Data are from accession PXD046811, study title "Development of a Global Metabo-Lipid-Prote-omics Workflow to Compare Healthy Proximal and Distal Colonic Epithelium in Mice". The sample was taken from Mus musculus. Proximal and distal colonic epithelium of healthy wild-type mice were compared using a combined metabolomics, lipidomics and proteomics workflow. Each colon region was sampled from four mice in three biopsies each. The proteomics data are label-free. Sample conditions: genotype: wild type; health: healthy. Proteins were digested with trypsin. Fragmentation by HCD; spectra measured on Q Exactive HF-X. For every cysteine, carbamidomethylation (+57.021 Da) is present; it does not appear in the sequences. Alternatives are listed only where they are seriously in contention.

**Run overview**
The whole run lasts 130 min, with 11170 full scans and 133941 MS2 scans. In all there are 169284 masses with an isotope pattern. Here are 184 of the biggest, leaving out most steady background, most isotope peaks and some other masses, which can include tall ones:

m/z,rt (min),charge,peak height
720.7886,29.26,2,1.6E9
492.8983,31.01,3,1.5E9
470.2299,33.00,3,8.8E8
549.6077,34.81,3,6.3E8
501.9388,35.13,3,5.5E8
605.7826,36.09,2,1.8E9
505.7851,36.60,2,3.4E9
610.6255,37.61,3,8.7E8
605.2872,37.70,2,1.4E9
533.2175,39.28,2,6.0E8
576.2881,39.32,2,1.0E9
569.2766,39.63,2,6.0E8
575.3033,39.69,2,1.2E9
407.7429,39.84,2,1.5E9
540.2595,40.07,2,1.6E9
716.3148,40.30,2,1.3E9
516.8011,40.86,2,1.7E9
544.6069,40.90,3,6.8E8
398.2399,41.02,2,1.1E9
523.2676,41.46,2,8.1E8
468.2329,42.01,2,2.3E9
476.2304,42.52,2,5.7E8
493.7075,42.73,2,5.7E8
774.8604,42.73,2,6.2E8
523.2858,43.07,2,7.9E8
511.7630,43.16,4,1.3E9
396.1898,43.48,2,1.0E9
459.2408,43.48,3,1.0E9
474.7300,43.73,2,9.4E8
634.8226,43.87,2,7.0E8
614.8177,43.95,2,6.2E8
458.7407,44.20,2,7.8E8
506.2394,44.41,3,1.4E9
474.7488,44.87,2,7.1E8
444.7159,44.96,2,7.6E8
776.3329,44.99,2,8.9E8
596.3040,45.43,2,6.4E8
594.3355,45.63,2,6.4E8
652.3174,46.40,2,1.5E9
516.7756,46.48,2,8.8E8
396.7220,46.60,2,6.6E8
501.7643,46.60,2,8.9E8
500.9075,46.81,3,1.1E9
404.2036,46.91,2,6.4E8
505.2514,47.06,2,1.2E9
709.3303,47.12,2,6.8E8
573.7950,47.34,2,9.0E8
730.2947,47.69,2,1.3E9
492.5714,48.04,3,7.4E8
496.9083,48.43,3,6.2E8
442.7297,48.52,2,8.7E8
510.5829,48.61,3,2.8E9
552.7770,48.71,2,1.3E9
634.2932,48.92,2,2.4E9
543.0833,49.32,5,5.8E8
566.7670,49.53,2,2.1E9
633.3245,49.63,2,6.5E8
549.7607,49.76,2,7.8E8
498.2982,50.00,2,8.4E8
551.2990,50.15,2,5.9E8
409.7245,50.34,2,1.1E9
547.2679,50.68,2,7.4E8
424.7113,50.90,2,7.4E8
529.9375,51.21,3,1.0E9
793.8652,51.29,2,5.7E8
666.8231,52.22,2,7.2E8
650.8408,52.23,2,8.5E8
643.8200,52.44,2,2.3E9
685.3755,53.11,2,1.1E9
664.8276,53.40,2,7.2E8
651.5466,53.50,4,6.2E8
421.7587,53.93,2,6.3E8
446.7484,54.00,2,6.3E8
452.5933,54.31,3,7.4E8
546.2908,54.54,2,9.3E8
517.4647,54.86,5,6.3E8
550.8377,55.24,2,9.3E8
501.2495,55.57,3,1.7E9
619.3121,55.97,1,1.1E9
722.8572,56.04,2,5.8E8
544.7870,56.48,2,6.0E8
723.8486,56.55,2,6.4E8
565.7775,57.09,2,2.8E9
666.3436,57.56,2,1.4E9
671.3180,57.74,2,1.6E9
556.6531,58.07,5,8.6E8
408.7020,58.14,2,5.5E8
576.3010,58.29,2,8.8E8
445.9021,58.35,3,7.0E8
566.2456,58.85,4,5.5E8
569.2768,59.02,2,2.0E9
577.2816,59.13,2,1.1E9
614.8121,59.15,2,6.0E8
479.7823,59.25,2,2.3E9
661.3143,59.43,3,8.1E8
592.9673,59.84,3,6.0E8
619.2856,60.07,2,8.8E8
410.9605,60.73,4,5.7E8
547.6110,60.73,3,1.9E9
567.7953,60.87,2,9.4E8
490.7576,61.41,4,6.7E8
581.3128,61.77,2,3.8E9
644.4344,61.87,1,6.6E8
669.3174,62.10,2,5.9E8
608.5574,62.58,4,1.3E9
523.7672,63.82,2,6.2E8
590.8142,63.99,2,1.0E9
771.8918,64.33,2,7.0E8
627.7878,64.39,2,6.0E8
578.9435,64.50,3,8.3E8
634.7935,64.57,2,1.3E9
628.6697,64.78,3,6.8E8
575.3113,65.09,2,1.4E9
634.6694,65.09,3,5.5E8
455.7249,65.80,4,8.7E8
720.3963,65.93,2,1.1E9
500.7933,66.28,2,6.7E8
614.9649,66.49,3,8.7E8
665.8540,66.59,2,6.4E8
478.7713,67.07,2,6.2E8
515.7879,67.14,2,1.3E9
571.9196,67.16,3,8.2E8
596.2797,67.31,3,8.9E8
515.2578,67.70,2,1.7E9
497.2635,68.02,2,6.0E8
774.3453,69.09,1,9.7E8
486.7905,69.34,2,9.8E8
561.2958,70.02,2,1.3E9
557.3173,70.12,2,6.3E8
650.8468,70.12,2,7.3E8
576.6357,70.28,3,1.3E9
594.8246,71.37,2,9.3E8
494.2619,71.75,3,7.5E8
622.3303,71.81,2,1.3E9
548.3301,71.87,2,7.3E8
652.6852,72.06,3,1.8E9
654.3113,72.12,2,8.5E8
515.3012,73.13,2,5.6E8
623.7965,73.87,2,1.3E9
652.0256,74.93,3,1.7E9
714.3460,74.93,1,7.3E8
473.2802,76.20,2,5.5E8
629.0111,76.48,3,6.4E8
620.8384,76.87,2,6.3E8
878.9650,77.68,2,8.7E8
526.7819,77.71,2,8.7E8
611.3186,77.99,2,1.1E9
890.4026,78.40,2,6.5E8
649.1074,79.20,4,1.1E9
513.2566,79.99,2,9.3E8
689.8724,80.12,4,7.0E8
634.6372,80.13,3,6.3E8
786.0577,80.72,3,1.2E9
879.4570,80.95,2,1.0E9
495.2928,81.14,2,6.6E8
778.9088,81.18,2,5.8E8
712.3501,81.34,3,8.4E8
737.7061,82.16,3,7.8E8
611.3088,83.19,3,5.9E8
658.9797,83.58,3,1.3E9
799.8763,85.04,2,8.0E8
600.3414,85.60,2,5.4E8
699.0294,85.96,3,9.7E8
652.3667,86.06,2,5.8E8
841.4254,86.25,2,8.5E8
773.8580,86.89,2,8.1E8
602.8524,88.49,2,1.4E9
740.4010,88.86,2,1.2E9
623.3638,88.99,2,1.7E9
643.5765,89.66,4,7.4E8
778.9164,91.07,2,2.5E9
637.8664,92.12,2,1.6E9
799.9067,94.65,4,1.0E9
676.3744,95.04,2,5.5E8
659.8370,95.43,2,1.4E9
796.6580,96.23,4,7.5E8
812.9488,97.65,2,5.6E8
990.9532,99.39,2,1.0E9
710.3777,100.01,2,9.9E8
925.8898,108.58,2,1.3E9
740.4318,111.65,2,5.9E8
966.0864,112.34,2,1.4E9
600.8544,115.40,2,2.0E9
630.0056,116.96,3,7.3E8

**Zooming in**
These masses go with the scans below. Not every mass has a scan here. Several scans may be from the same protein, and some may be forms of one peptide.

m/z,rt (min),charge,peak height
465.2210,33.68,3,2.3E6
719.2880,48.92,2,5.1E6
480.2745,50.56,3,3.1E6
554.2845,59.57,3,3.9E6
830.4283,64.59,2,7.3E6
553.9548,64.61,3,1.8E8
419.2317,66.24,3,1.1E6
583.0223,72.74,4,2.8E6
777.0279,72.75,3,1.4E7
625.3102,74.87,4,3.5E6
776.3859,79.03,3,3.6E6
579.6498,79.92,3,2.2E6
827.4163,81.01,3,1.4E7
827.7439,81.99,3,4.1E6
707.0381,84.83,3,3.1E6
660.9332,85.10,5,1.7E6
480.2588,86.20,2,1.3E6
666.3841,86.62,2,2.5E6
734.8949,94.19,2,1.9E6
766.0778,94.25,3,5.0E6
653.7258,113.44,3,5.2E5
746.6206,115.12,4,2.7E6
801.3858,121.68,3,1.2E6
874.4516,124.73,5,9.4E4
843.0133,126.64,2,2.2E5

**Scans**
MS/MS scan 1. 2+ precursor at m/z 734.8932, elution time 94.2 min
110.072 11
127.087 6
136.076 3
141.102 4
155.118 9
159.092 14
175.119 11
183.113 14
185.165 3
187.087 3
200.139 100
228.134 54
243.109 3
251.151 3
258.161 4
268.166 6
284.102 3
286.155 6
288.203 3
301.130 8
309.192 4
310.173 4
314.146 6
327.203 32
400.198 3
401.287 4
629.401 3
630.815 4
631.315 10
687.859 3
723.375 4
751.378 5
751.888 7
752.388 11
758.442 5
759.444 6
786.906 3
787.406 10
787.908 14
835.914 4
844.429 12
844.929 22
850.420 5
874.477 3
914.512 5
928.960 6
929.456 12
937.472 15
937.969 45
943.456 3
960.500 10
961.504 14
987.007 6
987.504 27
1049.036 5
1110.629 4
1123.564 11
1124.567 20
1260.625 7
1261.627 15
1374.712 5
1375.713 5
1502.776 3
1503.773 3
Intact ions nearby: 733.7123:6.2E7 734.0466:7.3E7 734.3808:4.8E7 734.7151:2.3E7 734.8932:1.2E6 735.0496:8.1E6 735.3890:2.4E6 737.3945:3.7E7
Proposed sequence: ATGEPVPTIEWLR (confidence 0.90)
From: Hemicentin-2 (Hmcn2, A2AJ76)
Peak identities:
| m/z | ion |
|---|---|
| 159.092 | imm W |
| 175.119 | y1+ |
| 288.203 | y2+ |
| 914.512 | y7+ |
| 1110.629 | y9+ |
Probably mixed in: NLVWNAGALHYSDEVEIIR, charge 3, m/z 733.71; its peaks: b2+ 228.134, b3+ 327.203, y3+ 401.287, y5+ 629.401, y6+ 758.442, y8+ 960.500, y9+ 1123.564, y10+ 1260.625

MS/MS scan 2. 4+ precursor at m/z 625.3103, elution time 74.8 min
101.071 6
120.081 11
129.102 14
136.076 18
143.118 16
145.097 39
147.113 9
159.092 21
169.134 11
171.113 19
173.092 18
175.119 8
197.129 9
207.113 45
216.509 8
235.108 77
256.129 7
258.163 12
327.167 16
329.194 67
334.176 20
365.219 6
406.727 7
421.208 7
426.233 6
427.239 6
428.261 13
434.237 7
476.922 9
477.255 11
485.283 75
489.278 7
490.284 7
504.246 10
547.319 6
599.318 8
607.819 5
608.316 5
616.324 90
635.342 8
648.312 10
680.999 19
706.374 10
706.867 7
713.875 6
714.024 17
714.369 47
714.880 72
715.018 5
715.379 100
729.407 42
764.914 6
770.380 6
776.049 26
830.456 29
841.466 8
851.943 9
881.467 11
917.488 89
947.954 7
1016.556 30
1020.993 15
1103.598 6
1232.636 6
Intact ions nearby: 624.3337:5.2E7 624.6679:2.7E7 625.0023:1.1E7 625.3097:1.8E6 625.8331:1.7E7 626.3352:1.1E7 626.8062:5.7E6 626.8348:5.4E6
Proposed sequence: TAWVFDDKYKRPGYGAYDAFK (confidence 0.90)
From: Eukaryotic translation initiation factor 2 subunit 1 (Eif2s1, Q6ZWX6)
Peak identities:
| m/z | ion |
|---|---|
| 120.081 | imm F |
| 129.102 | y1-H2O+ |
| 136.076 | imm Y |
| 145.097 | a2+ |
| 147.113 | y1+ |
| 159.092 | imm W |
| 173.092 | b2+ |
| 365.219 | y3+ |
| 680.999 | y17+++ |
| 714.024 | y18+++ |
| 776.049 | y19+++ |
| 1020.993 | y17++ |
Probably mixed in: AYVSTLMGVPGR, charge 2, m/z 625.83; its peaks: y1+ 175.119, b2+ 235.108, y3+ 329.194, b3+ 334.176, b4+ 421.208, y4+ 428.261, y5+ 485.283, y6+ 616.324, b6+ 635.342, y7+ 729.407, y8+ 830.456, y9+ 917.488, y10+ 1016.556

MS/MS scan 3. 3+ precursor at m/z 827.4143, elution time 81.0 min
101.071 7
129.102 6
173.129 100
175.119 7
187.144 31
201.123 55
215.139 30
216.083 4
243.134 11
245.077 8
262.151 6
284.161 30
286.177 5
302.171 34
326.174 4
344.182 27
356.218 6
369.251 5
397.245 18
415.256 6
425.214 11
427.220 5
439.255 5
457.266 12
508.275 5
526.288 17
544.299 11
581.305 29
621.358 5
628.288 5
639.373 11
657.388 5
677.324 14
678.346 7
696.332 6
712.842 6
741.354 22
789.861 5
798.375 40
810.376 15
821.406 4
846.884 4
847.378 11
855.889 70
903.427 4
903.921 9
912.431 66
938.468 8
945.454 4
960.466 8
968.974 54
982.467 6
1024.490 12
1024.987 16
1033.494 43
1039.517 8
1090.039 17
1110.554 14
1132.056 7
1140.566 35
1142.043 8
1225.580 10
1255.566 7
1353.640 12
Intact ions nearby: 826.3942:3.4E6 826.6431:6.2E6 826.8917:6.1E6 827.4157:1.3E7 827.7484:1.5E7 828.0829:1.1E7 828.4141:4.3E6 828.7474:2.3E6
Proposed sequence: TVTLELLDNGAGADATKNDGVYSR (confidence 0.99)
From: Calcium-activated chloride channel regulator 1 (Clca1, Q9D7Z6)
Peak identities:
| m/z | ion |
|---|---|
| 173.129 | a2+ |
| 175.119 | y1+ |
| 187.144 | TL-CO internal |
| 201.123 | b2+ |
| 215.139 | TL internal |
| 243.134 | LE internal |
| 262.151 | y2+ |
| 284.161 | b3-H2O+ |
| 302.171 | b3+ |
| 326.174 | TLE-H2O internal |
| 344.182 | TLE internal |
| 356.218 | LEL internal |
| 397.245 | b4-H2O+ |
| 415.256 | b4+ |
| 425.214 | y3+ |
| 457.266 | TLEL internal |
| 526.288 | b5-H2O+ |
| 544.299 | b5+ |
| 581.305 | y5+ |
| 639.373 | b6-H2O+ |
| 657.388 | b6+ |
| 677.324 | y13++ |
| 696.332 | y6+ |
| 712.842 | y14++ |
| 741.354 | y15++ |
| 789.861 | y16-NH3++ |
| 798.375 | y16++ |
| 810.376 | y7+ |
| 821.406 | prec-H2O+++ |
| 846.884 | y17-H2O++ |
| 847.378 | y17-NH3++ |
| 855.889 | y17++ |
| 903.427 | y18-H2O++ |
| 903.921 | y18-NH3++ |
| 912.431 | y18++ |
| 938.468 | y8+ |
| 960.466 | y19-NH3++ |
| 968.974 | y19++ |
| 1024.490 | y20-H2O++ |
| 1024.987 | y20-NH3++ |
| 1033.494 | y20++ |
| 1039.517 | y9+ |
| 1090.039 | y21++ |
| 1110.554 | y10+ |
| 1132.056 | y22-NH3++ |
| 1140.566 | y22++ |
| 1225.580 | y11+ |
| 1353.640 | y13+ |

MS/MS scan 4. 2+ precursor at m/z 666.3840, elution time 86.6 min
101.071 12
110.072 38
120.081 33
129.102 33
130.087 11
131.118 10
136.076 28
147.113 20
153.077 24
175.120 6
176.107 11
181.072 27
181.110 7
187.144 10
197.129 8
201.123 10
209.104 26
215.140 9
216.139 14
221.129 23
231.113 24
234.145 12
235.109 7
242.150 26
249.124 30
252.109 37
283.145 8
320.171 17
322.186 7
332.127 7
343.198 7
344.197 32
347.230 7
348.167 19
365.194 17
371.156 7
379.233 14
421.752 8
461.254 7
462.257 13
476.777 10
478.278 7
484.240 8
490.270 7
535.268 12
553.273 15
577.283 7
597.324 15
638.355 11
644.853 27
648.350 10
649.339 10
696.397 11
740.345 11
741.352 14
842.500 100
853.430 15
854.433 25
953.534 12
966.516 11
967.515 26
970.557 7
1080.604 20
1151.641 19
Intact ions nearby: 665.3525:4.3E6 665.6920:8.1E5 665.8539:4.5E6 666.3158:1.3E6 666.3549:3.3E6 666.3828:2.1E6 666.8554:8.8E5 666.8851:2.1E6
Proposed sequence: FTLQPSGELLVK (confidence 0.90)
From: Hemicentin-2 (Hmcn2, A2AJ76)
Peak identities:
| m/z | ion |
|---|---|
| 101.071 | imm Q |
| 120.081 | imm F |
| 129.102 | y1-H2O+ |
| 130.087 | y1-NH3+ |
| 147.113 | y1+ |
| 221.129 | a2+ |
| 231.113 | b2-H2O+ |
| 249.124 | b2+ |
| 343.198 | TLQ internal |
| 344.197 | b3-H2O+ |
| 371.156 | PSGE internal |
| 421.752 | y8++ |
| 476.777 | y9-H2O++ |
| 484.240 | PSGEL internal |
| 490.270 | b4+ |
| 597.324 | PSGELL internal |
| 842.500 | y8+ |
| 953.534 | y9-NH3+ |
| 970.557 | y9+ |

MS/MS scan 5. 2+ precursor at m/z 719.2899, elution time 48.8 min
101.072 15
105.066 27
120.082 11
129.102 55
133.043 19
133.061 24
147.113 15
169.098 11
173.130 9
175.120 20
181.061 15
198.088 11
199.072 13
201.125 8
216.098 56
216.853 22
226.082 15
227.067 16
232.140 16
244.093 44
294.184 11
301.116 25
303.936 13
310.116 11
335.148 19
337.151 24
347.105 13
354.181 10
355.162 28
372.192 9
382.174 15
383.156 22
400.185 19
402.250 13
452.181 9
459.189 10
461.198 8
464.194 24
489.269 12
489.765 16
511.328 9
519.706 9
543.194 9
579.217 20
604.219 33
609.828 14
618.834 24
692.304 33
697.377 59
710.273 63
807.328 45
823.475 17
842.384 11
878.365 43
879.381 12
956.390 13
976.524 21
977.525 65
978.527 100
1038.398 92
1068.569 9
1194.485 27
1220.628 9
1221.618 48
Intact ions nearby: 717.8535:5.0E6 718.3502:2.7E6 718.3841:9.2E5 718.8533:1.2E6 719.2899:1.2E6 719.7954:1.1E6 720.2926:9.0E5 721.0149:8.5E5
Proposed sequence: QDGVCADLDECR (confidence 0.99)
From: Hemicentin-2 (Hmcn2, A2AJ76)
Peak identities:
| m/z | ion |
|---|---|
| 101.072 | a1+ |
| 133.043 | imm C(cam) |
| 175.120 | y1+ |
| 216.098 | a2+ |
| 226.082 | b2-H2O+ |
| 227.067 | b2-NH3+ |
| 244.093 | b2+ |
| 301.116 | b3+ |
| 335.148 | y2+ |
| 347.105 | CAD internal |
| 382.174 | b4-H2O+ |
| 383.156 | b4-NH3+ |
| 400.185 | b4+ |
| 464.194 | y3+ |
| 519.706 | y8++ |
| 543.194 | b5-NH3+ |
| 579.217 | y4+ |
| 692.304 | y5+ |
| 710.273 | prec-H2O++ |
| 807.328 | y6+ |
| 878.365 | y7+ |
| 956.390 | b9-H2O+ |
| 1038.398 | y8+ |
| 1194.485 | y10+ |

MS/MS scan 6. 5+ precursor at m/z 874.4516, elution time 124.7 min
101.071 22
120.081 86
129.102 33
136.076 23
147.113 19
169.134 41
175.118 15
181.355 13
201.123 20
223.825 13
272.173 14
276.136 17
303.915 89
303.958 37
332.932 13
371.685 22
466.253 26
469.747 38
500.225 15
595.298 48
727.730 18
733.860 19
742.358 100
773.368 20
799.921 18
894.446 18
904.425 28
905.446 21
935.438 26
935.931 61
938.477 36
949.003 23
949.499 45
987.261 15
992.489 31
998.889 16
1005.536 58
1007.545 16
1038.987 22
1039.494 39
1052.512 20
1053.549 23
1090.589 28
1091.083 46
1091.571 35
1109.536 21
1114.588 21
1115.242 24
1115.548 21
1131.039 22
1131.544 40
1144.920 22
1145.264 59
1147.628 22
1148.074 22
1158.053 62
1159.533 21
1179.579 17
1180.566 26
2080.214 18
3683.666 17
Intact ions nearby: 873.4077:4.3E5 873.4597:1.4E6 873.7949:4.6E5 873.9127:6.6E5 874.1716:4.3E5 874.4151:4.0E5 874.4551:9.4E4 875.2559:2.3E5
Proposed sequence: no confident match

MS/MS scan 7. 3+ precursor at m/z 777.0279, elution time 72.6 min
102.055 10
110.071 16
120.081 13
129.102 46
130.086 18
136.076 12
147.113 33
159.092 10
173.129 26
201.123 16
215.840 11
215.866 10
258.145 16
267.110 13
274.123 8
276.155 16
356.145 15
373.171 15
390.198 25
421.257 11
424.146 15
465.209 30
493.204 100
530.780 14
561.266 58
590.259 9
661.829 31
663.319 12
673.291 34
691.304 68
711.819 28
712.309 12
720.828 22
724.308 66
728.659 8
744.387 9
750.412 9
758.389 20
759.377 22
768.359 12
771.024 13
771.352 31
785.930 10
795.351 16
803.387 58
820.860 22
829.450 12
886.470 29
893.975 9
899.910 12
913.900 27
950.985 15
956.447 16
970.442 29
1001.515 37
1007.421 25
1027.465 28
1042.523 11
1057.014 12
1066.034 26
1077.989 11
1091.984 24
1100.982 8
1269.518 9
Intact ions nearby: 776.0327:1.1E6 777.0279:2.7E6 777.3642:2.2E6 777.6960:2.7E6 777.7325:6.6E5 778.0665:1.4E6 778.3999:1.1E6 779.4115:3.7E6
Proposed sequence: RYTMGDAPDFDRSQWLNEK (confidence 0.99)
From: Glutathione S-transferase Mu 1 (Gstm1, P10649)
Peak identities:
| m/z | ion |
|---|---|
| 102.055 | imm E |
| 120.081 | imm F |
| 129.102 | y1-H2O+ |
| 130.086 | y1-NH3+ |
| 136.076 | imm Y |
| 147.113 | y1+ |
| 159.092 | imm W |
| 258.145 | y2-H2O+ |
| 276.155 | y2+ |
| 373.171 | y3-NH3+ |
| 390.198 | y3+ |
| 530.780 | y8++ |
| 661.829 | y10++ |
| 724.308 | b6+ |
| 771.024 | prec-H2O+++ |
| 771.352 | prec-NH3+++ |
| 795.351 | b7+ |
| 803.387 | y13++ |
| 820.860 | b14++ |
| 913.900 | b15++ |
| 970.442 | b16++ |
| 1007.421 | b9+ |
| 1027.465 | b17++ |
| 1077.989 | y18-H2O++ |
| 1091.984 | b18++ |
| 1269.518 | b11+ |

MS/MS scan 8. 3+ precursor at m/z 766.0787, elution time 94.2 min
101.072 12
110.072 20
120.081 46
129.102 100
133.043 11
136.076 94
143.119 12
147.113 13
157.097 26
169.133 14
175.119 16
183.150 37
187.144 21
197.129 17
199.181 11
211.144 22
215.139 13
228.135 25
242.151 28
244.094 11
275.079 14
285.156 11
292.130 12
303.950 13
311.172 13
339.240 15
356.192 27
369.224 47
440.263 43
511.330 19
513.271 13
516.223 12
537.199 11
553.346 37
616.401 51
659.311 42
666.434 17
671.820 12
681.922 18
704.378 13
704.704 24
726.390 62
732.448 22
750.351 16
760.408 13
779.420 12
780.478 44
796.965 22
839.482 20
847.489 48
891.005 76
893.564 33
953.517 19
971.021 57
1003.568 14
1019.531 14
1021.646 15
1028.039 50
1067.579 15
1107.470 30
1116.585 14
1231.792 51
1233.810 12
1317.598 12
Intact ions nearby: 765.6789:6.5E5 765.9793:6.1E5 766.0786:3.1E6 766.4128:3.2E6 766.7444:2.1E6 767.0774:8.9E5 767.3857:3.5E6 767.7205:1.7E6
Proposed sequence: AGLNCSTETMPIKINLIAPPR (confidence 0.99)
From: Eukaryotic translation initiation factor 2 subunit 1 (Eif2s1, Q6ZWX6)
Peak identities:
| m/z | ion |
|---|---|
| 101.072 | a2+ |
| 133.043 | imm C(cam) |
| 175.119 | y1+ |
| 183.150 | PI-CO internal |
| 211.144 | PI internal |
| 228.135 | LN internal |
| 242.151 | b3+ |
| 275.079 | NC internal |
| 285.156 | GLN internal |
| 339.240 | PIK internal |
| 356.192 | b4+ |
| 369.224 | y3+ |
| 440.263 | y4+ |
| 511.330 | y9++ |
| 516.223 | b5+ |
| 553.346 | y5+ |
| 616.401 | y11++ |
| 666.434 | y6+ |
| 681.922 | y12++ |
| 732.448 | y13++ |
| 760.408 | prec-NH3+++ |
| 780.478 | y7+ |
| 796.965 | y14++ |
| 847.489 | y15++ |
| 891.005 | y16++ |
| 893.564 | y8+ |
| 971.021 | y17++ |
| 1019.531 | y18-NH3++ |
| 1021.646 | y9+ |
| 1028.039 | y18++ |
| 1231.792 | y11+ |

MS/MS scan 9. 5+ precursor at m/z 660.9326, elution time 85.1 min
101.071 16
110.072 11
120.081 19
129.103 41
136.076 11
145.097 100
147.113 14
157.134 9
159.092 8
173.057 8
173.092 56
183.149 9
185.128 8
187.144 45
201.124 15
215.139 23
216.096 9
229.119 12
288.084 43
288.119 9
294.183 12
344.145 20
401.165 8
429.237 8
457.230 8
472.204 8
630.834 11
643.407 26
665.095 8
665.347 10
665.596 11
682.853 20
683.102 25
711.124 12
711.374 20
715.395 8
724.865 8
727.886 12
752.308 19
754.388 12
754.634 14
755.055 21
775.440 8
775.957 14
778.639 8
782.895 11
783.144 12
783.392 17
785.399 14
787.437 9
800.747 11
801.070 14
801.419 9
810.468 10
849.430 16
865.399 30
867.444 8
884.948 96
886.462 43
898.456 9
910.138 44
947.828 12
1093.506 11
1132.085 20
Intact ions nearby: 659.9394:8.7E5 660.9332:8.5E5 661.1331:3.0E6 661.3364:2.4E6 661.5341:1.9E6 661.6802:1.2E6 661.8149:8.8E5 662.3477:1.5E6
Proposed sequence: TADGDLAGTVHPQLQDHDFEPLRPGEPIFK (confidence 0.90)
From: N-acyl-aromatic-L-amino acid amidohydrolase (carboxylate-forming) (Acy3, Q91XE4)
Peak identities:
| m/z | ion |
|---|---|
| 101.071 | imm Q |
| 110.072 | imm H |
| 120.081 | imm F |
| 129.103 | y1-H2O+ |
| 145.097 | a2+ |
| 147.113 | y1+ |
| 173.092 | b2+ |
| 288.084 | DGD internal |
| 288.119 | b3+ |
| 294.183 | y2+ |
| 401.165 | DGDL internal |
| 715.395 | y12++ |
| 755.055 | y19+++ |
| 787.437 | y7+ |
| 800.747 | y20+++ |
| 867.444 | y22+++ |
| 886.462 | y23+++ |
| 910.138 | y24+++ |
| 947.828 | y25+++ |
| 1132.085 | y19++ |
Probably mixed in: LDDILTDMEEK, charge 2, m/z 661.31; its peaks: b2+ 229.119, b3+ 344.145, b4+ 457.230, y7+ 865.399, y9+ 1093.506

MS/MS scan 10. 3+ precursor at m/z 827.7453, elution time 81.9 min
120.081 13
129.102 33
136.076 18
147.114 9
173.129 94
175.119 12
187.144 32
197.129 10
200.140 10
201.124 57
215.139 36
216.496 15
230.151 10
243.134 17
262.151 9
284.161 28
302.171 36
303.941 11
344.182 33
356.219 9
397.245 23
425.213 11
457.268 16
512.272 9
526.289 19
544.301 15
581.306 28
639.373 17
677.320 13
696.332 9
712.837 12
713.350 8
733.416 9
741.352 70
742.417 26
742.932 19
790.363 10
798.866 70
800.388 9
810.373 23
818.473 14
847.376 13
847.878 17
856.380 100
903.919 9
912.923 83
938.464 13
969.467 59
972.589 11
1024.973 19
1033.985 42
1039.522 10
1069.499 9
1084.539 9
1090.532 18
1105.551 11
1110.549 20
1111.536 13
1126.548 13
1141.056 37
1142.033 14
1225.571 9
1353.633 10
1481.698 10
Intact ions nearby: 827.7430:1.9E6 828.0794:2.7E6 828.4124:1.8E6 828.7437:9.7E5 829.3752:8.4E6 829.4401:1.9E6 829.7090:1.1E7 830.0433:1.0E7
Relative to scan 3, this peptide measures about 0.99 Da heavier. The peaks in common include that scan's y8+, y9+, y10+, y11+, y13+, y13++, y14++ and y15++. Moved by the same mass, divided by the ion's charge: scan 3's y16++ to 798.866, y17++ to 856.380, y18++ to 912.923, y19++ to 969.467, y20++ to 1033.985.
Proposed sequence: TVTLELLDN(+0.98)GAGADATKNDGVYSR (confidence 0.99)
From: Calcium-activated chloride channel regulator 1 (Clca1, Q9D7Z6)
Peak identities:
| m/z | ion |
|---|---|
| 136.076 | imm Y |
| 173.129 | a2+ |
| 175.119 | y1+ |
| 187.144 | TL-CO internal |
| 197.129 | TL-H2O internal |
| 201.124 | b2+ |
| 215.139 | TL internal |
| 230.151 | TK internal |
| 243.134 | LE internal |
| 262.151 | y2+ |
| 284.161 | b3-H2O+ |
| 302.171 | b3+ |
| 344.182 | TLE internal |
| 356.219 | LEL internal |
| 397.245 | b4-H2O+ |
| 425.213 | y3+ |
| 457.268 | TLEL internal |
| 526.289 | b5-H2O+ |
| 544.301 | b5+ |
| 581.306 | y5+ |
| 639.373 | b6-H2O+ |
| 677.320 | y13++ |
| 696.332 | y6+ |
| 712.837 | y14++ |
| 741.352 | y15++ |
| 790.363 | y16-NH3++ |
| 798.866 | y16++ |
| 810.373 | y7+ |
| 847.376 | y17-H2O++ |
| 847.878 | y17-NH3++ |
| 856.380 | y17++ |
| 903.919 | y18-H2O++ |
| 912.923 | y18++ |
| 938.464 | y8+ |
| 969.467 | y19++ |
| 1024.973 | y20-H2O++ |
| 1033.985 | y20++ |
| 1039.522 | y9+ |
| 1090.532 | y21++ |
| 1110.549 | y10+ |
| 1111.536 | b11-NH3+ |
| 1141.056 | y22++ |
| 1225.571 | y11+ |
| 1353.633 | y13+ |
| 1481.698 | y15+ |

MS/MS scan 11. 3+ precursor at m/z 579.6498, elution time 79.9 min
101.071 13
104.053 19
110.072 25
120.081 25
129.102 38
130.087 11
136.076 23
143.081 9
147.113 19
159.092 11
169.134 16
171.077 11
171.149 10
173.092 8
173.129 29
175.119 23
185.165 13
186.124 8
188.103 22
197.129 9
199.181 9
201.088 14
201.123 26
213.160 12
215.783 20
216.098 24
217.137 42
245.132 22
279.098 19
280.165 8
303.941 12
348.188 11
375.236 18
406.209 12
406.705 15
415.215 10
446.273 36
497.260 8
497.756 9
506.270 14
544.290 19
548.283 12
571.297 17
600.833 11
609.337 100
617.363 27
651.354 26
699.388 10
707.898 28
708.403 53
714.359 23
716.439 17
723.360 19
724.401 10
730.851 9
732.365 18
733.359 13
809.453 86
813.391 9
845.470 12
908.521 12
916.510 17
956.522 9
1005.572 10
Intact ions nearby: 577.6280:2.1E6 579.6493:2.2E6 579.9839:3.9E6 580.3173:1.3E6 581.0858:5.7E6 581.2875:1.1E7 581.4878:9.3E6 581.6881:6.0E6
Proposed sequence: NTGKFPSPVTVYASIR (confidence 0.99)
From: Calcium-activated chloride channel regulator 1 (Clca1, Q9D7Z6)
Peak identities:
| m/z | ion |
|---|---|
| 120.081 | imm F |
| 136.076 | imm Y |
| 169.134 | PV-CO internal |
| 173.129 | VT-CO internal |
| 175.119 | y1+ |
| 186.124 | GK internal |
| 188.103 | a2+ |
| 197.129 | PV internal |
| 201.123 | VT internal |
| 216.098 | b2+ |
| 375.236 | y3+ |
| 406.209 | b8-H2O++ |
| 406.705 | b8-NH3++ |
| 415.215 | b8++ |
| 446.273 | y4+ |
| 506.270 | b10-H2O++ |
| 548.283 | b5+ |
| 609.337 | y5+ |
| 708.403 | y6+ |
| 714.359 | b7-H2O+ |
| 724.401 | y13-NH3++ |
| 732.365 | b7+ |
| 809.453 | y7+ |
| 908.521 | y8+ |
| 1005.572 | y9+ |

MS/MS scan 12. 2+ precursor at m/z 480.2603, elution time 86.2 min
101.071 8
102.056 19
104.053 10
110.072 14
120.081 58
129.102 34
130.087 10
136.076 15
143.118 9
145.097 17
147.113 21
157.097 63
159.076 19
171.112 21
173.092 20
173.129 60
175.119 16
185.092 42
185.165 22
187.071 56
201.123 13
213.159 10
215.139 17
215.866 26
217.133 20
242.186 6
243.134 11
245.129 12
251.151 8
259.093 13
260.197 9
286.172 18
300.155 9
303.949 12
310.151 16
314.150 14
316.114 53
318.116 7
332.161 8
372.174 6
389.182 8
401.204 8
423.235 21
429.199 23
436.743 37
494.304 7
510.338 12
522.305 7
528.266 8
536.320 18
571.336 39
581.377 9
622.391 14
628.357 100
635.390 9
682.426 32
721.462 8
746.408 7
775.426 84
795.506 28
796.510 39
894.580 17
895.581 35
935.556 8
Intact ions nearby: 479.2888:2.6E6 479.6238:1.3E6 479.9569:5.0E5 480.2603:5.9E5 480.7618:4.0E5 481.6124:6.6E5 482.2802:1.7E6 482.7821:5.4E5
Proposed sequence: SPFGPWLR (confidence 0.99)
From: Hemicentin-2 (Hmcn2, A2AJ76)
Peak identities:
| m/z | ion |
|---|---|
| 120.081 | imm F |
| 157.097 | a2+ |
| 175.119 | y1+ |
| 185.092 | b2+ |
| 286.172 | y4++ |
| 314.150 | b3-H2O+ |
| 332.161 | b3+ |
| 389.182 | b4+ |
| 436.743 | y7++ |
| 571.336 | y4+ |
| 628.357 | y5+ |
| 775.426 | y6+ |
Probably mixed in: IGEEIVITAHILK, charge 3, m/z 479.29; its peaks: y1+ 147.113, b2+ 171.112, y2+ 260.197, b3+ 300.155, b4+ 429.199, y4+ 510.338, y5+ 581.377, y6+ 682.426, y7+ 795.506, y8+ 894.580

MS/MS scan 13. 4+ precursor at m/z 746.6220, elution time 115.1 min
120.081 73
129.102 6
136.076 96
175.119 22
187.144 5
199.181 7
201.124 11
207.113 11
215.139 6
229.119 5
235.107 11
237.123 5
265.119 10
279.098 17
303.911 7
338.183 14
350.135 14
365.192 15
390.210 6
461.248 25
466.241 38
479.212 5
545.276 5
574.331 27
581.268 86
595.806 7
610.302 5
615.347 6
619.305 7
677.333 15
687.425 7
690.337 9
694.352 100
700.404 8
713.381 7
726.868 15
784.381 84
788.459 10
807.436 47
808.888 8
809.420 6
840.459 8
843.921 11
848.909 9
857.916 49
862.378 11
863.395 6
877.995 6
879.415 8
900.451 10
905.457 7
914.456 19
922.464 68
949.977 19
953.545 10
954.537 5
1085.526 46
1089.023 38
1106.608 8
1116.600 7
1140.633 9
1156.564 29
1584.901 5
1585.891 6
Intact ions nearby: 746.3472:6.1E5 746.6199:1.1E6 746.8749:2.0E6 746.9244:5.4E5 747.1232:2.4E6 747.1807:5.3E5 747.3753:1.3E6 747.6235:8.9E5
Proposed sequence: RPW(+31.99)FAGDKVTYVDFLAYDILDQYR (confidence 0.85); or other (confidence 0.15)
From: Glutathione S-transferase Mu 1 (Gstm1, P10649) (or a close relative)
Peak identities:
| m/z | ion |
|---|---|
| 120.081 | imm F |
| 136.076 | imm Y |
| 175.119 | y1+ |
| 201.124 | VT internal |
| 207.113 | AY-CO internal |
| 229.119 | DI internal |
| 235.107 | AY internal |
| 237.123 | TY-CO internal |
| 265.119 | TY internal |
| 279.098 | YD internal |
| 338.183 | y2+ |
| 350.135 | AYD internal |
| 466.241 | y3+ |
| 479.212 | TYVD internal |
| 545.276 | b9++ |
| 581.268 | y4+ |
| 595.806 | b10++ |
| 619.305 | b4+ |
| 677.333 | b11++ |
| 690.337 | b5+ |
| 694.352 | y5+ |
| 726.868 | b12++ |
| 784.381 | b13++ |
| 807.436 | y6+ |
| 848.909 | b14-H2O++ |
| 857.916 | b14++ |
| 862.378 | b7+ |
| 905.457 | b15-H2O++ |
| 914.456 | b15++ |
| 922.464 | y7+ |
| 949.977 | b16++ |
| 1085.526 | y8+ |
| 1089.023 | b18++ |
| 1156.564 | y9+ |

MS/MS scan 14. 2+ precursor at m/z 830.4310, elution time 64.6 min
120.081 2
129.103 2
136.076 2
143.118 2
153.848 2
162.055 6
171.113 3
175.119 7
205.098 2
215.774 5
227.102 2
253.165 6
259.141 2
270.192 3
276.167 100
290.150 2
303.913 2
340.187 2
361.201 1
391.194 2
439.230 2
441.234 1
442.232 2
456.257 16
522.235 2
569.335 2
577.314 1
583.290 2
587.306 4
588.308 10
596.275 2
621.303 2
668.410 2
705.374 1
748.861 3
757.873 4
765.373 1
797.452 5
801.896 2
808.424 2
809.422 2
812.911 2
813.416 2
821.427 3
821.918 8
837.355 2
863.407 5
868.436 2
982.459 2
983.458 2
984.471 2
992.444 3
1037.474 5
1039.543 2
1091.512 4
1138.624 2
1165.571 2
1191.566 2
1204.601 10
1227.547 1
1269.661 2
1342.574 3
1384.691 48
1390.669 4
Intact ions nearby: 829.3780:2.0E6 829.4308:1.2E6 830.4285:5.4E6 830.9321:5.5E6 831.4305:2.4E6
Proposed sequence: IRADIVENQVMDTR (confidence 0.99)
From: Glutathione S-transferase Mu 1 (Gstm1, P10649)
Peak identities:
| m/z | ion |
|---|---|
| 175.119 | y1+ |
| 253.165 | b2-NH3+ |
| 259.141 | y2-NH3+ |
| 270.192 | b2+ |
| 276.167 | y2+ |
| 391.194 | y3+ |
| 439.230 | b4-NH3+ |
| 456.257 | b4+ |
| 522.235 | y4+ |
| 569.335 | b5+ |
| 621.303 | y5+ |
| 668.410 | b6+ |
| 765.373 | y13-NH3++ |
| 797.452 | b7+ |
| 821.427 | prec-H2O++ |
| 821.918 | prec-NH3++ |
| 863.407 | y7+ |
| 992.444 | y8+ |
| 1091.512 | y9+ |
| 1138.624 | b10+ |
| 1204.601 | y10+ |
| 1269.661 | b11+ |
| 1384.691 | b12+ |
| 1390.669 | y12+ |

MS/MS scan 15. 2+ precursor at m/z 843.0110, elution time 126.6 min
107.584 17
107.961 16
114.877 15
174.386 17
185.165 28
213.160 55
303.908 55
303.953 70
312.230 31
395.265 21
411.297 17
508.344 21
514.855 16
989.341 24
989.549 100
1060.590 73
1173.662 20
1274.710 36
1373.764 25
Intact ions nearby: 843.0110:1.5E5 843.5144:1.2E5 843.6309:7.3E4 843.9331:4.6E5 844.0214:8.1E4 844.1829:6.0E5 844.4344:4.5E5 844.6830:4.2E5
Proposed sequence: VLVVTIAPIYWALAR (confidence 0.90)
From: Hemicentin-2 (Hmcn2, A2AJ76)
Peak identities:
| m/z | ion |
|---|---|
| 185.165 | a2+ |
| 213.160 | b2+ |
| 312.230 | b3+ |
| 395.265 | IAPI internal |
| 411.297 | b4+ |
| 989.549 | y8+ |
| 1060.590 | y9+ |
| 1173.662 | y10+ |
| 1274.710 | y11+ |

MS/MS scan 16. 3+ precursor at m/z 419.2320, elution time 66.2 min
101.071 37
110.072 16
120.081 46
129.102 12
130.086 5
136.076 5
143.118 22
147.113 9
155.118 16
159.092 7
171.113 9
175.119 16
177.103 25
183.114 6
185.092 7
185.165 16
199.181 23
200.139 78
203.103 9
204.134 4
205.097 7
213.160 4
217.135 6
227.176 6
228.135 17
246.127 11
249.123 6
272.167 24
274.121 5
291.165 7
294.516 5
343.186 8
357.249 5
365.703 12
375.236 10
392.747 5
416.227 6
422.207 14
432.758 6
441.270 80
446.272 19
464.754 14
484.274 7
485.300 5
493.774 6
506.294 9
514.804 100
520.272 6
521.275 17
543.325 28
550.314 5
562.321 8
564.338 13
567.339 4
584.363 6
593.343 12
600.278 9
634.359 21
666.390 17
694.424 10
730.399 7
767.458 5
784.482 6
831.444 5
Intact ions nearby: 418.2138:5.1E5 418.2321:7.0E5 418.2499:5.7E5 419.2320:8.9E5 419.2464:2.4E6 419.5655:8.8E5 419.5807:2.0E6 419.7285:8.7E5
Proposed sequence: FLHDSLPASLR (confidence 0.99)
From: Hemicentin-2 (Hmcn2, A2AJ76)
Peak identities:
| m/z | ion |
|---|---|
| 110.072 | imm H |
| 120.081 | imm F |
| 175.119 | y1+ |
| 272.167 | y5++ |
| 375.236 | y3+ |
| 446.272 | y4+ |
| 543.325 | y5+ |
| 600.278 | b5+ |

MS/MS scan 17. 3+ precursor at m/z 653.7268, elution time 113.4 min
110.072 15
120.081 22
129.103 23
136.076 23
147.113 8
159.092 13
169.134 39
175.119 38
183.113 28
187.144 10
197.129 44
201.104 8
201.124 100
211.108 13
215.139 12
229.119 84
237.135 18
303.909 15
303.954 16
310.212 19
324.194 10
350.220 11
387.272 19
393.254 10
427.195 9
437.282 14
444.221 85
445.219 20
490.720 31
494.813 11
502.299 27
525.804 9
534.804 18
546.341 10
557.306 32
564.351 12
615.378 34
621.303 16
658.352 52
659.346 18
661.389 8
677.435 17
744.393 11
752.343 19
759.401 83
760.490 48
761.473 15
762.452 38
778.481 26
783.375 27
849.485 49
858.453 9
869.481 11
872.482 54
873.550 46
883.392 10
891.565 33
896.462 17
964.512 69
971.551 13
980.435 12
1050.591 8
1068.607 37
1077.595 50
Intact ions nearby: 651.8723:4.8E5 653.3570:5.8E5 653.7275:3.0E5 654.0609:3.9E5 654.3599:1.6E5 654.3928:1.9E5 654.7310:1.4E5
Proposed sequence: VHLTILTLPVLTTLPGDR (confidence 0.99)
From: Hemicentin-2 (Hmcn2, A2AJ76)
Peak identities:
| m/z | ion |
|---|---|
| 110.072 | imm H |
| 175.119 | y1+ |
| 237.135 | b2+ |
| 310.212 | LPV internal |
| 350.220 | b3+ |
| 427.195 | y4-NH3+ |
| 437.282 | b8-H2O++ |
| 444.221 | y4+ |
| 494.813 | b9++ |
| 525.804 | y10-H2O++ |
| 534.804 | y10++ |
| 546.341 | b5-H2O+ |
| 557.306 | y5+ |
| 564.351 | b5+ |
| 658.352 | y6+ |
| 677.435 | b6+ |
| 759.401 | y7+ |
| 778.481 | b7+ |
| 872.482 | y8+ |
| 873.550 | b8-H2O+ |
| 891.565 | b8+ |
| 971.551 | y9+ |
| 1050.591 | y10-H2O+ |
| 1068.607 | y10+ |
Probably mixed in: EVLDSFLDLVR, charge 2, m/z 653.36; its peaks: b2+ 229.119, y3+ 387.272, y4+ 502.299, y5+ 615.378, y6+ 762.452, y7+ 849.485, y8+ 964.512, y9+ 1077.595

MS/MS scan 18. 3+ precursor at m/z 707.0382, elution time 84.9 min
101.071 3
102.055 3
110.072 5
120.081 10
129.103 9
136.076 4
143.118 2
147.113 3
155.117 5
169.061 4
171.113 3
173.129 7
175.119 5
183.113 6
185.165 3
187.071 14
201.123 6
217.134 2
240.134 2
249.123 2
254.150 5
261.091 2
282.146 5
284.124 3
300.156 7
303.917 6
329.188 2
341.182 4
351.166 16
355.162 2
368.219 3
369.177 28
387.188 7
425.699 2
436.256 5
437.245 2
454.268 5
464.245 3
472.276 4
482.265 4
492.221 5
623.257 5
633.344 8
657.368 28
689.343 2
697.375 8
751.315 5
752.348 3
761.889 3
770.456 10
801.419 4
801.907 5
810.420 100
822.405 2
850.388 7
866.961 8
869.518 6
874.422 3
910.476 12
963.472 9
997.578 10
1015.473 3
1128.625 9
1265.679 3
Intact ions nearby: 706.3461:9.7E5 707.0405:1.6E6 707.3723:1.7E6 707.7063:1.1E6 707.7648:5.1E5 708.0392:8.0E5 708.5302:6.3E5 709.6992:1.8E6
Proposed sequence: EGLSIPEGAHMQVLPSGQLR (confidence 0.99)
From: Hemicentin-2 (Hmcn2, A2AJ76)
Peak identities:
| m/z | ion |
|---|---|
| 101.071 | imm Q |
| 102.055 | a1+ |
| 110.072 | imm H |
| 143.118 | GL-CO internal |
| 169.061 | b2-H2O+ |
| 171.113 | GL internal |
| 173.129 | LS-CO internal |
| 175.119 | y1+ |
| 183.113 | LS-H2O internal |
| 187.071 | b2+ |
| 201.123 | LS internal |
| 282.146 | b3-H2O+ |
| 284.124 | PEG internal |
| 300.156 | b3+ |
| 329.188 | y6++ |
| 355.162 | PEGA internal |
| 369.177 | b4-H2O+ |
| 387.188 | b4+ |
| 482.265 | b5-H2O+ |
| 492.221 | PEGAH internal |
| 623.257 | PEGAHM internal |
| 633.344 | y11++ |
| 657.368 | y6+ |
| 697.375 | y13++ |
| 761.889 | y14++ |
| 770.456 | y7+ |
| 801.419 | y15-H2O++ |
| 801.907 | y15-NH3++ |
| 810.420 | y15++ |
| 866.961 | y16++ |
| 869.518 | y8+ |
| 910.476 | y17++ |
| 997.578 | y9+ |
| 1128.625 | y10+ |
| 1265.679 | y11+ |

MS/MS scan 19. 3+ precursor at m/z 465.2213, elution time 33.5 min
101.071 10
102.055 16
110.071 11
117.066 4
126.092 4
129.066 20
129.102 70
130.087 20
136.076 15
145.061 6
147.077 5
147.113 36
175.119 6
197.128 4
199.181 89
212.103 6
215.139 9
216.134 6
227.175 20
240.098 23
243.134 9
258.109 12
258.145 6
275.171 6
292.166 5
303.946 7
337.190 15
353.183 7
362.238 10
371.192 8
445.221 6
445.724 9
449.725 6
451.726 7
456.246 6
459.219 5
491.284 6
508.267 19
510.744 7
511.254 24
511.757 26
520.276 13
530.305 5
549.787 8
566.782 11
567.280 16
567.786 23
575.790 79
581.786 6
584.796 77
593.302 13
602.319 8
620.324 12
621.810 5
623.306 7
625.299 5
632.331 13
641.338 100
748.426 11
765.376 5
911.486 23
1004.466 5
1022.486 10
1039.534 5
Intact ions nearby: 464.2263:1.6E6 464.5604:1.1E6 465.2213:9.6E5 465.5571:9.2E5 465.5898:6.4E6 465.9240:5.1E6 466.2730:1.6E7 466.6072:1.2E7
Proposed sequence: SGSM(+15.99)LNDDRLNR (confidence 0.90)
From: Calcium-activated chloride channel regulator 1 (Clca1, Q9D7Z6)
Peak identities:
| m/z | ion |
|---|---|
| 117.066 | a2+ |
| 145.061 | b2+ |
| 175.119 | y1+ |
| 337.190 | y5++ |
| 451.726 | y7++ |
| 459.219 | prec-H2O+++ |
| 508.267 | y8++ |
| 549.787 | y9-CH4SO++ |
| 581.786 | y9++ |
| 593.302 | y10-CH4SO++ |
| 625.299 | y10++ |

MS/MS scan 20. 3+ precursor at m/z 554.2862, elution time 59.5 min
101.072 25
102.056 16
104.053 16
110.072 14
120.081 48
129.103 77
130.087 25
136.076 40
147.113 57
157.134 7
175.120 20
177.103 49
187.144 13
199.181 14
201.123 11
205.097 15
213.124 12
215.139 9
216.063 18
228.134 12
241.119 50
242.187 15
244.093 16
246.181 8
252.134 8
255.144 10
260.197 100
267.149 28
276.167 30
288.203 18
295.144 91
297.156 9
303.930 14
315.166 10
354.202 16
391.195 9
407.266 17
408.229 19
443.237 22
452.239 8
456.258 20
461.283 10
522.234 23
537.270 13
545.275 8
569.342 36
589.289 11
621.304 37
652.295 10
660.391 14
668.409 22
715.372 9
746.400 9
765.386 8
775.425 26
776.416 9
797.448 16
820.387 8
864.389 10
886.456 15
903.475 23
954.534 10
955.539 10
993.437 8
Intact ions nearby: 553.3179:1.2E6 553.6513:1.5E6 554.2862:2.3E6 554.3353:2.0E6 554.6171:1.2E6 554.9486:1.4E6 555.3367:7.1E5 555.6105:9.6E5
Against scan 14, the neutral mass is about 0.99 Da heavier. Recurring here: that scan's b5+, b6+, b7+, y1+, y2+, y3+, y4+ and y5+. Moved by the same mass: scan 14's y7+ to 864.389, y8+ to 993.437.
Proposed sequence: IRADIVEN(+0.98)QVMDTR (confidence 0.85); or IRADIVENQ(+0.98)VMDTR (confidence 0.10)
From: Glutathione S-transferase Mu 1 (Gstm1, P10649)
Peak identities (best match):
| m/z | ion |
|---|---|
| 101.072 | imm Q |
| 102.056 | imm E |
| 104.053 | imm M |
| 175.120 | y1+ |
| 276.167 | y2+ |
| 391.195 | y3+ |
| 456.258 | b4+ |
| 522.234 | y4+ |
| 569.342 | b5+ |
| 621.304 | y5+ |
| 652.295 | y11-NH3++ |
| 668.409 | b6+ |
| 797.448 | b7+ |
| 864.389 | y7+ |
| 993.437 | y8+ |

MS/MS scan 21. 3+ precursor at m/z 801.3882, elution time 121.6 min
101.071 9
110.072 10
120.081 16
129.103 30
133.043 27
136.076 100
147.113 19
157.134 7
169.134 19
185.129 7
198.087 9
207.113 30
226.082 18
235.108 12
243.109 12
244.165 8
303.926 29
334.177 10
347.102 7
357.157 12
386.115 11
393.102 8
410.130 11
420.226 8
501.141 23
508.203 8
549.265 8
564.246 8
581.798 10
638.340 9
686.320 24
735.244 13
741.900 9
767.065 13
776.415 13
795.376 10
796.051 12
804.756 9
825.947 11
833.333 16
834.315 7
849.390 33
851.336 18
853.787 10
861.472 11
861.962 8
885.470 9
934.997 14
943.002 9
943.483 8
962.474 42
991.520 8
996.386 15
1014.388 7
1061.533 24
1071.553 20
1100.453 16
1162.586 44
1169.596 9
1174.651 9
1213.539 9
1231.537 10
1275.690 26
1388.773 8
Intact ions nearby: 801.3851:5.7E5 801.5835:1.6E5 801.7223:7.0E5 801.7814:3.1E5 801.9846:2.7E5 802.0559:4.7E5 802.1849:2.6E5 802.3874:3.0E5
Proposed sequence: QNCDYAVYLLTVLYHESWK (confidence 0.99)
From: a variant or close relative of Small ribosomal subunit protein mS35 (Mrps35, Q8BJZ4)
Peak identities:
| m/z | ion |
|---|---|
| 101.071 | a1+ |
| 110.072 | imm H |
| 129.103 | y1-H2O+ |
| 133.043 | imm C(cam) |
| 136.076 | imm Y |
| 147.113 | y1+ |
| 207.113 | YA-CO internal |
| 226.082 | b2-NH3+ |
| 235.108 | YA internal |
| 243.109 | b2+ |
| 334.177 | YAV internal |
| 386.115 | b3-NH3+ |
| 420.226 | y3+ |
| 501.141 | b4-NH3+ |
| 549.265 | y4+ |
| 581.798 | y9++ |
| 638.340 | y10++ |
| 686.320 | y5+ |
| 735.244 | b6-NH3+ |
| 776.415 | y12++ |
| 795.376 | prec-H2O+++ |
| 825.947 | y13++ |
| 833.333 | b7-H2O+ |
| 834.315 | b7-NH3+ |
| 849.390 | y6+ |
| 851.336 | b7+ |
| 861.472 | y14++ |
| 943.002 | y15++ |
| 962.474 | y7+ |
| 991.520 | y16-H2O++ |
| 996.386 | b8-H2O+ |
| 1014.388 | b8+ |
| 1061.533 | y8+ |
| 1162.586 | y9+ |
| 1275.690 | y10+ |
| 1388.773 | y11+ |

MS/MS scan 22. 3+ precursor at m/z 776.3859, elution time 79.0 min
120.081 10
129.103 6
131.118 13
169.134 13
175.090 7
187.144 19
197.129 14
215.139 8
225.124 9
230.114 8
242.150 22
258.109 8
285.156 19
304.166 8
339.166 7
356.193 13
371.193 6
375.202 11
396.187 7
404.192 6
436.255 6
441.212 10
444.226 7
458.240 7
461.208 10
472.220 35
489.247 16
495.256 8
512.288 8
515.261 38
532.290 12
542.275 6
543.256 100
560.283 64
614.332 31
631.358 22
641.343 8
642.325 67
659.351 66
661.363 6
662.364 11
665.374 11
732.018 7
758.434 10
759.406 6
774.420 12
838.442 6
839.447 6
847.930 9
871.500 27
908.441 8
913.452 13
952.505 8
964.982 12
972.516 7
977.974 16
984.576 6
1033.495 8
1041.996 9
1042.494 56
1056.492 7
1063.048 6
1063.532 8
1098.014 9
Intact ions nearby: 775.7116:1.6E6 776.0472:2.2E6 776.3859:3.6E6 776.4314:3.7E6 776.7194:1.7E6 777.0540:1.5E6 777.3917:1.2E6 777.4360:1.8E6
Proposed sequence: MAPVILTCHSTGSPTPAVSWSK (confidence 0.60); or other (confidence 0.40)
From: Hemicentin-2 (Hmcn2, A2AJ76), if the peptide is right
Peak identities:
| m/z | ion |
|---|---|
| 129.103 | y1-H2O+ |
| 175.090 | a2+ |
| 489.247 | y4-H2O+ |
| 512.288 | b5+ |
| 659.351 | y6-H2O+ |
| 774.420 | y7+ |
| 908.441 | y17++ |
| 964.982 | y18++ |
| 972.516 | y9+ |
| 1063.048 | y20++ |

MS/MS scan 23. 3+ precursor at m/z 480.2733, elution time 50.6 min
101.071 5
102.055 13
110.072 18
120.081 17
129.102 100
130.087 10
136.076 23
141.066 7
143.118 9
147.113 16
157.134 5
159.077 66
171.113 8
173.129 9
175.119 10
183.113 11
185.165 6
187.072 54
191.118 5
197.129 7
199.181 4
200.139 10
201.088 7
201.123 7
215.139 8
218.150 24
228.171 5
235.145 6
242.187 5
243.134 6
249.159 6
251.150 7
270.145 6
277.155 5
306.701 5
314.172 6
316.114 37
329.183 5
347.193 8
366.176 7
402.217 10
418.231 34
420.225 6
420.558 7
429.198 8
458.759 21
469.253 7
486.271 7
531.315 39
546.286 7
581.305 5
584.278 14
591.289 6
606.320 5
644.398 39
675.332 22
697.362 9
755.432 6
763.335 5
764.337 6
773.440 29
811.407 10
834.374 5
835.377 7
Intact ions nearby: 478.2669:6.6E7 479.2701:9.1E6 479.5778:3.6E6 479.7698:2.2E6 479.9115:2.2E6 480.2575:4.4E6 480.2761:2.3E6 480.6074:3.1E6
Proposed sequence: VKLSSLNLDNHAK (confidence 0.90)
From: Small ribosomal subunit protein mS35 (Mrps35, Q8BJZ4)
Peak identities:
| m/z | ion |
|---|---|
| 110.072 | imm H |
| 129.102 | y1-H2O+ |
| 130.087 | y1-NH3+ |
| 147.113 | y1+ |
| 200.139 | y2-H2O+ |
| 201.123 | y2-NH3+ |
| 218.150 | y2+ |
| 228.171 | b2+ |
| 249.159 | b5-H2O++ |
| 469.253 | y4+ |
| 584.278 | y5+ |
| 606.320 | y11++ |
| 697.362 | y6+ |
| 811.407 | y7+ |
Probably mixed in: DAELIAEAK, charge 2, m/z 480.26; its peaks: b2+ 187.072, b3+ 316.114, y3+ 347.193, y4+ 418.231, b4+ 429.198, y5+ 531.315, y6+ 644.398, y7+ 773.440

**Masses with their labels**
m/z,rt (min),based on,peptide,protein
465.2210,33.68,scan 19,SGSM(+15.99)LNDDRLNR,Clca1
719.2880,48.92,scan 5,QDGVCADLDECR,Hmcn2
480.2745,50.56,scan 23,VKLSSLNLDNHAK,Mrps35
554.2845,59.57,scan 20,IRADIVEN(+0.98)QVMDTR (site uncertain),Gstm1
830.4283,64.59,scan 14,IRADIVENQVMDTR,Gstm1
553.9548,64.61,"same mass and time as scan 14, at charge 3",IRADIVENQVMDTR,Gstm1
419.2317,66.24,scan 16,FLHDSLPASLR,Hmcn2
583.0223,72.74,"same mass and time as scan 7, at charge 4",RYTMGDAPDFDRSQWLNEK,Gstm1
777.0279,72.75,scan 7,RYTMGDAPDFDRSQWLNEK,Gstm1
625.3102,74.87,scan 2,TAWVFDDKYKRPGYGAYDAFK,Eif2s1
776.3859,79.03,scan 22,MAPVILTCHSTGSPTPAVSWSK (uncertain),"Hmcn2, if the peptide is right"
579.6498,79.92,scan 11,NTGKFPSPVTVYASIR,Clca1
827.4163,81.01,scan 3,TVTLELLDNGAGADATKNDGVYSR,Clca1
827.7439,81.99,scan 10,TVTLELLDN(+0.98)GAGADATKNDGVYSR,Clca1
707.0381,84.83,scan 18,EGLSIPEGAHMQVLPSGQLR,Hmcn2
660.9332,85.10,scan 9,TADGDLAGTVHPQLQDHDFEPLRPGEPIFK,Acy3
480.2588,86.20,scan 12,SPFGPWLR,Hmcn2
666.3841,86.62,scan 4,FTLQPSGELLVK,Hmcn2
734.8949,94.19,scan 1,ATGEPVPTIEWLR,Hmcn2
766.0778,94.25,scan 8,AGLNCSTETMPIKINLIAPPR,Eif2s1
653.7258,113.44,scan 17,VHLTILTLPVLTTLPGDR,Hmcn2
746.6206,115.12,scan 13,RPW(+31.99)FAGDKVTYVDFLAYDILDQYR,Gstm1 (or a close relative)
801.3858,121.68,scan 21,QNCDYAVYLLTVLYHESWK,a variant or close relative of Mrps35
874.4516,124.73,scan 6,not assigned,-
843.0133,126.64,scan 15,VLVVTIAPIYWALAR,Hmcn2

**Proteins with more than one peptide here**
- Scans 1, 4, 5, 12, 15, 16, 17 and 18: 8 peptides of Hemicentin-2 (Hmcn2, A2AJ76). These scans cover residues 4018-4037, 4119-4130, 4155-4172, 4366-4378, 4486-4500, 4589-4599, 4853-4860 and 4898-4909 of its 5100 residues. Scan 22 may belong here too.
- Scans 2 and 8: 2 peptides of Eukaryotic translation initiation factor 2 subunit 1 (Eif2s1, Q6ZWX6). These scans cover residues 134-154 and 214-234 of its 315 residues.
- Scans 3, 10, 11 and 19: 3 peptides of Calcium-activated chloride channel regulator 1 (Clca1, Q9D7Z6). These scans cover residues 315-326, 601-616 and 638-661 of its 913 residues.
- Scans 7, 13, 14 and 20: 3 peptides of Glutathione S-transferase Mu 1 (Gstm1, P10649). These scans cover residues 32-50, 95-108 and 145-168 of its 218 residues. 1 of the peptides could also come from a close relative.
- Scans 21 and 23: 2 peptides of Small ribosomal subunit protein mS35 (Mrps35, Q8BJZ4) or of its close relatives.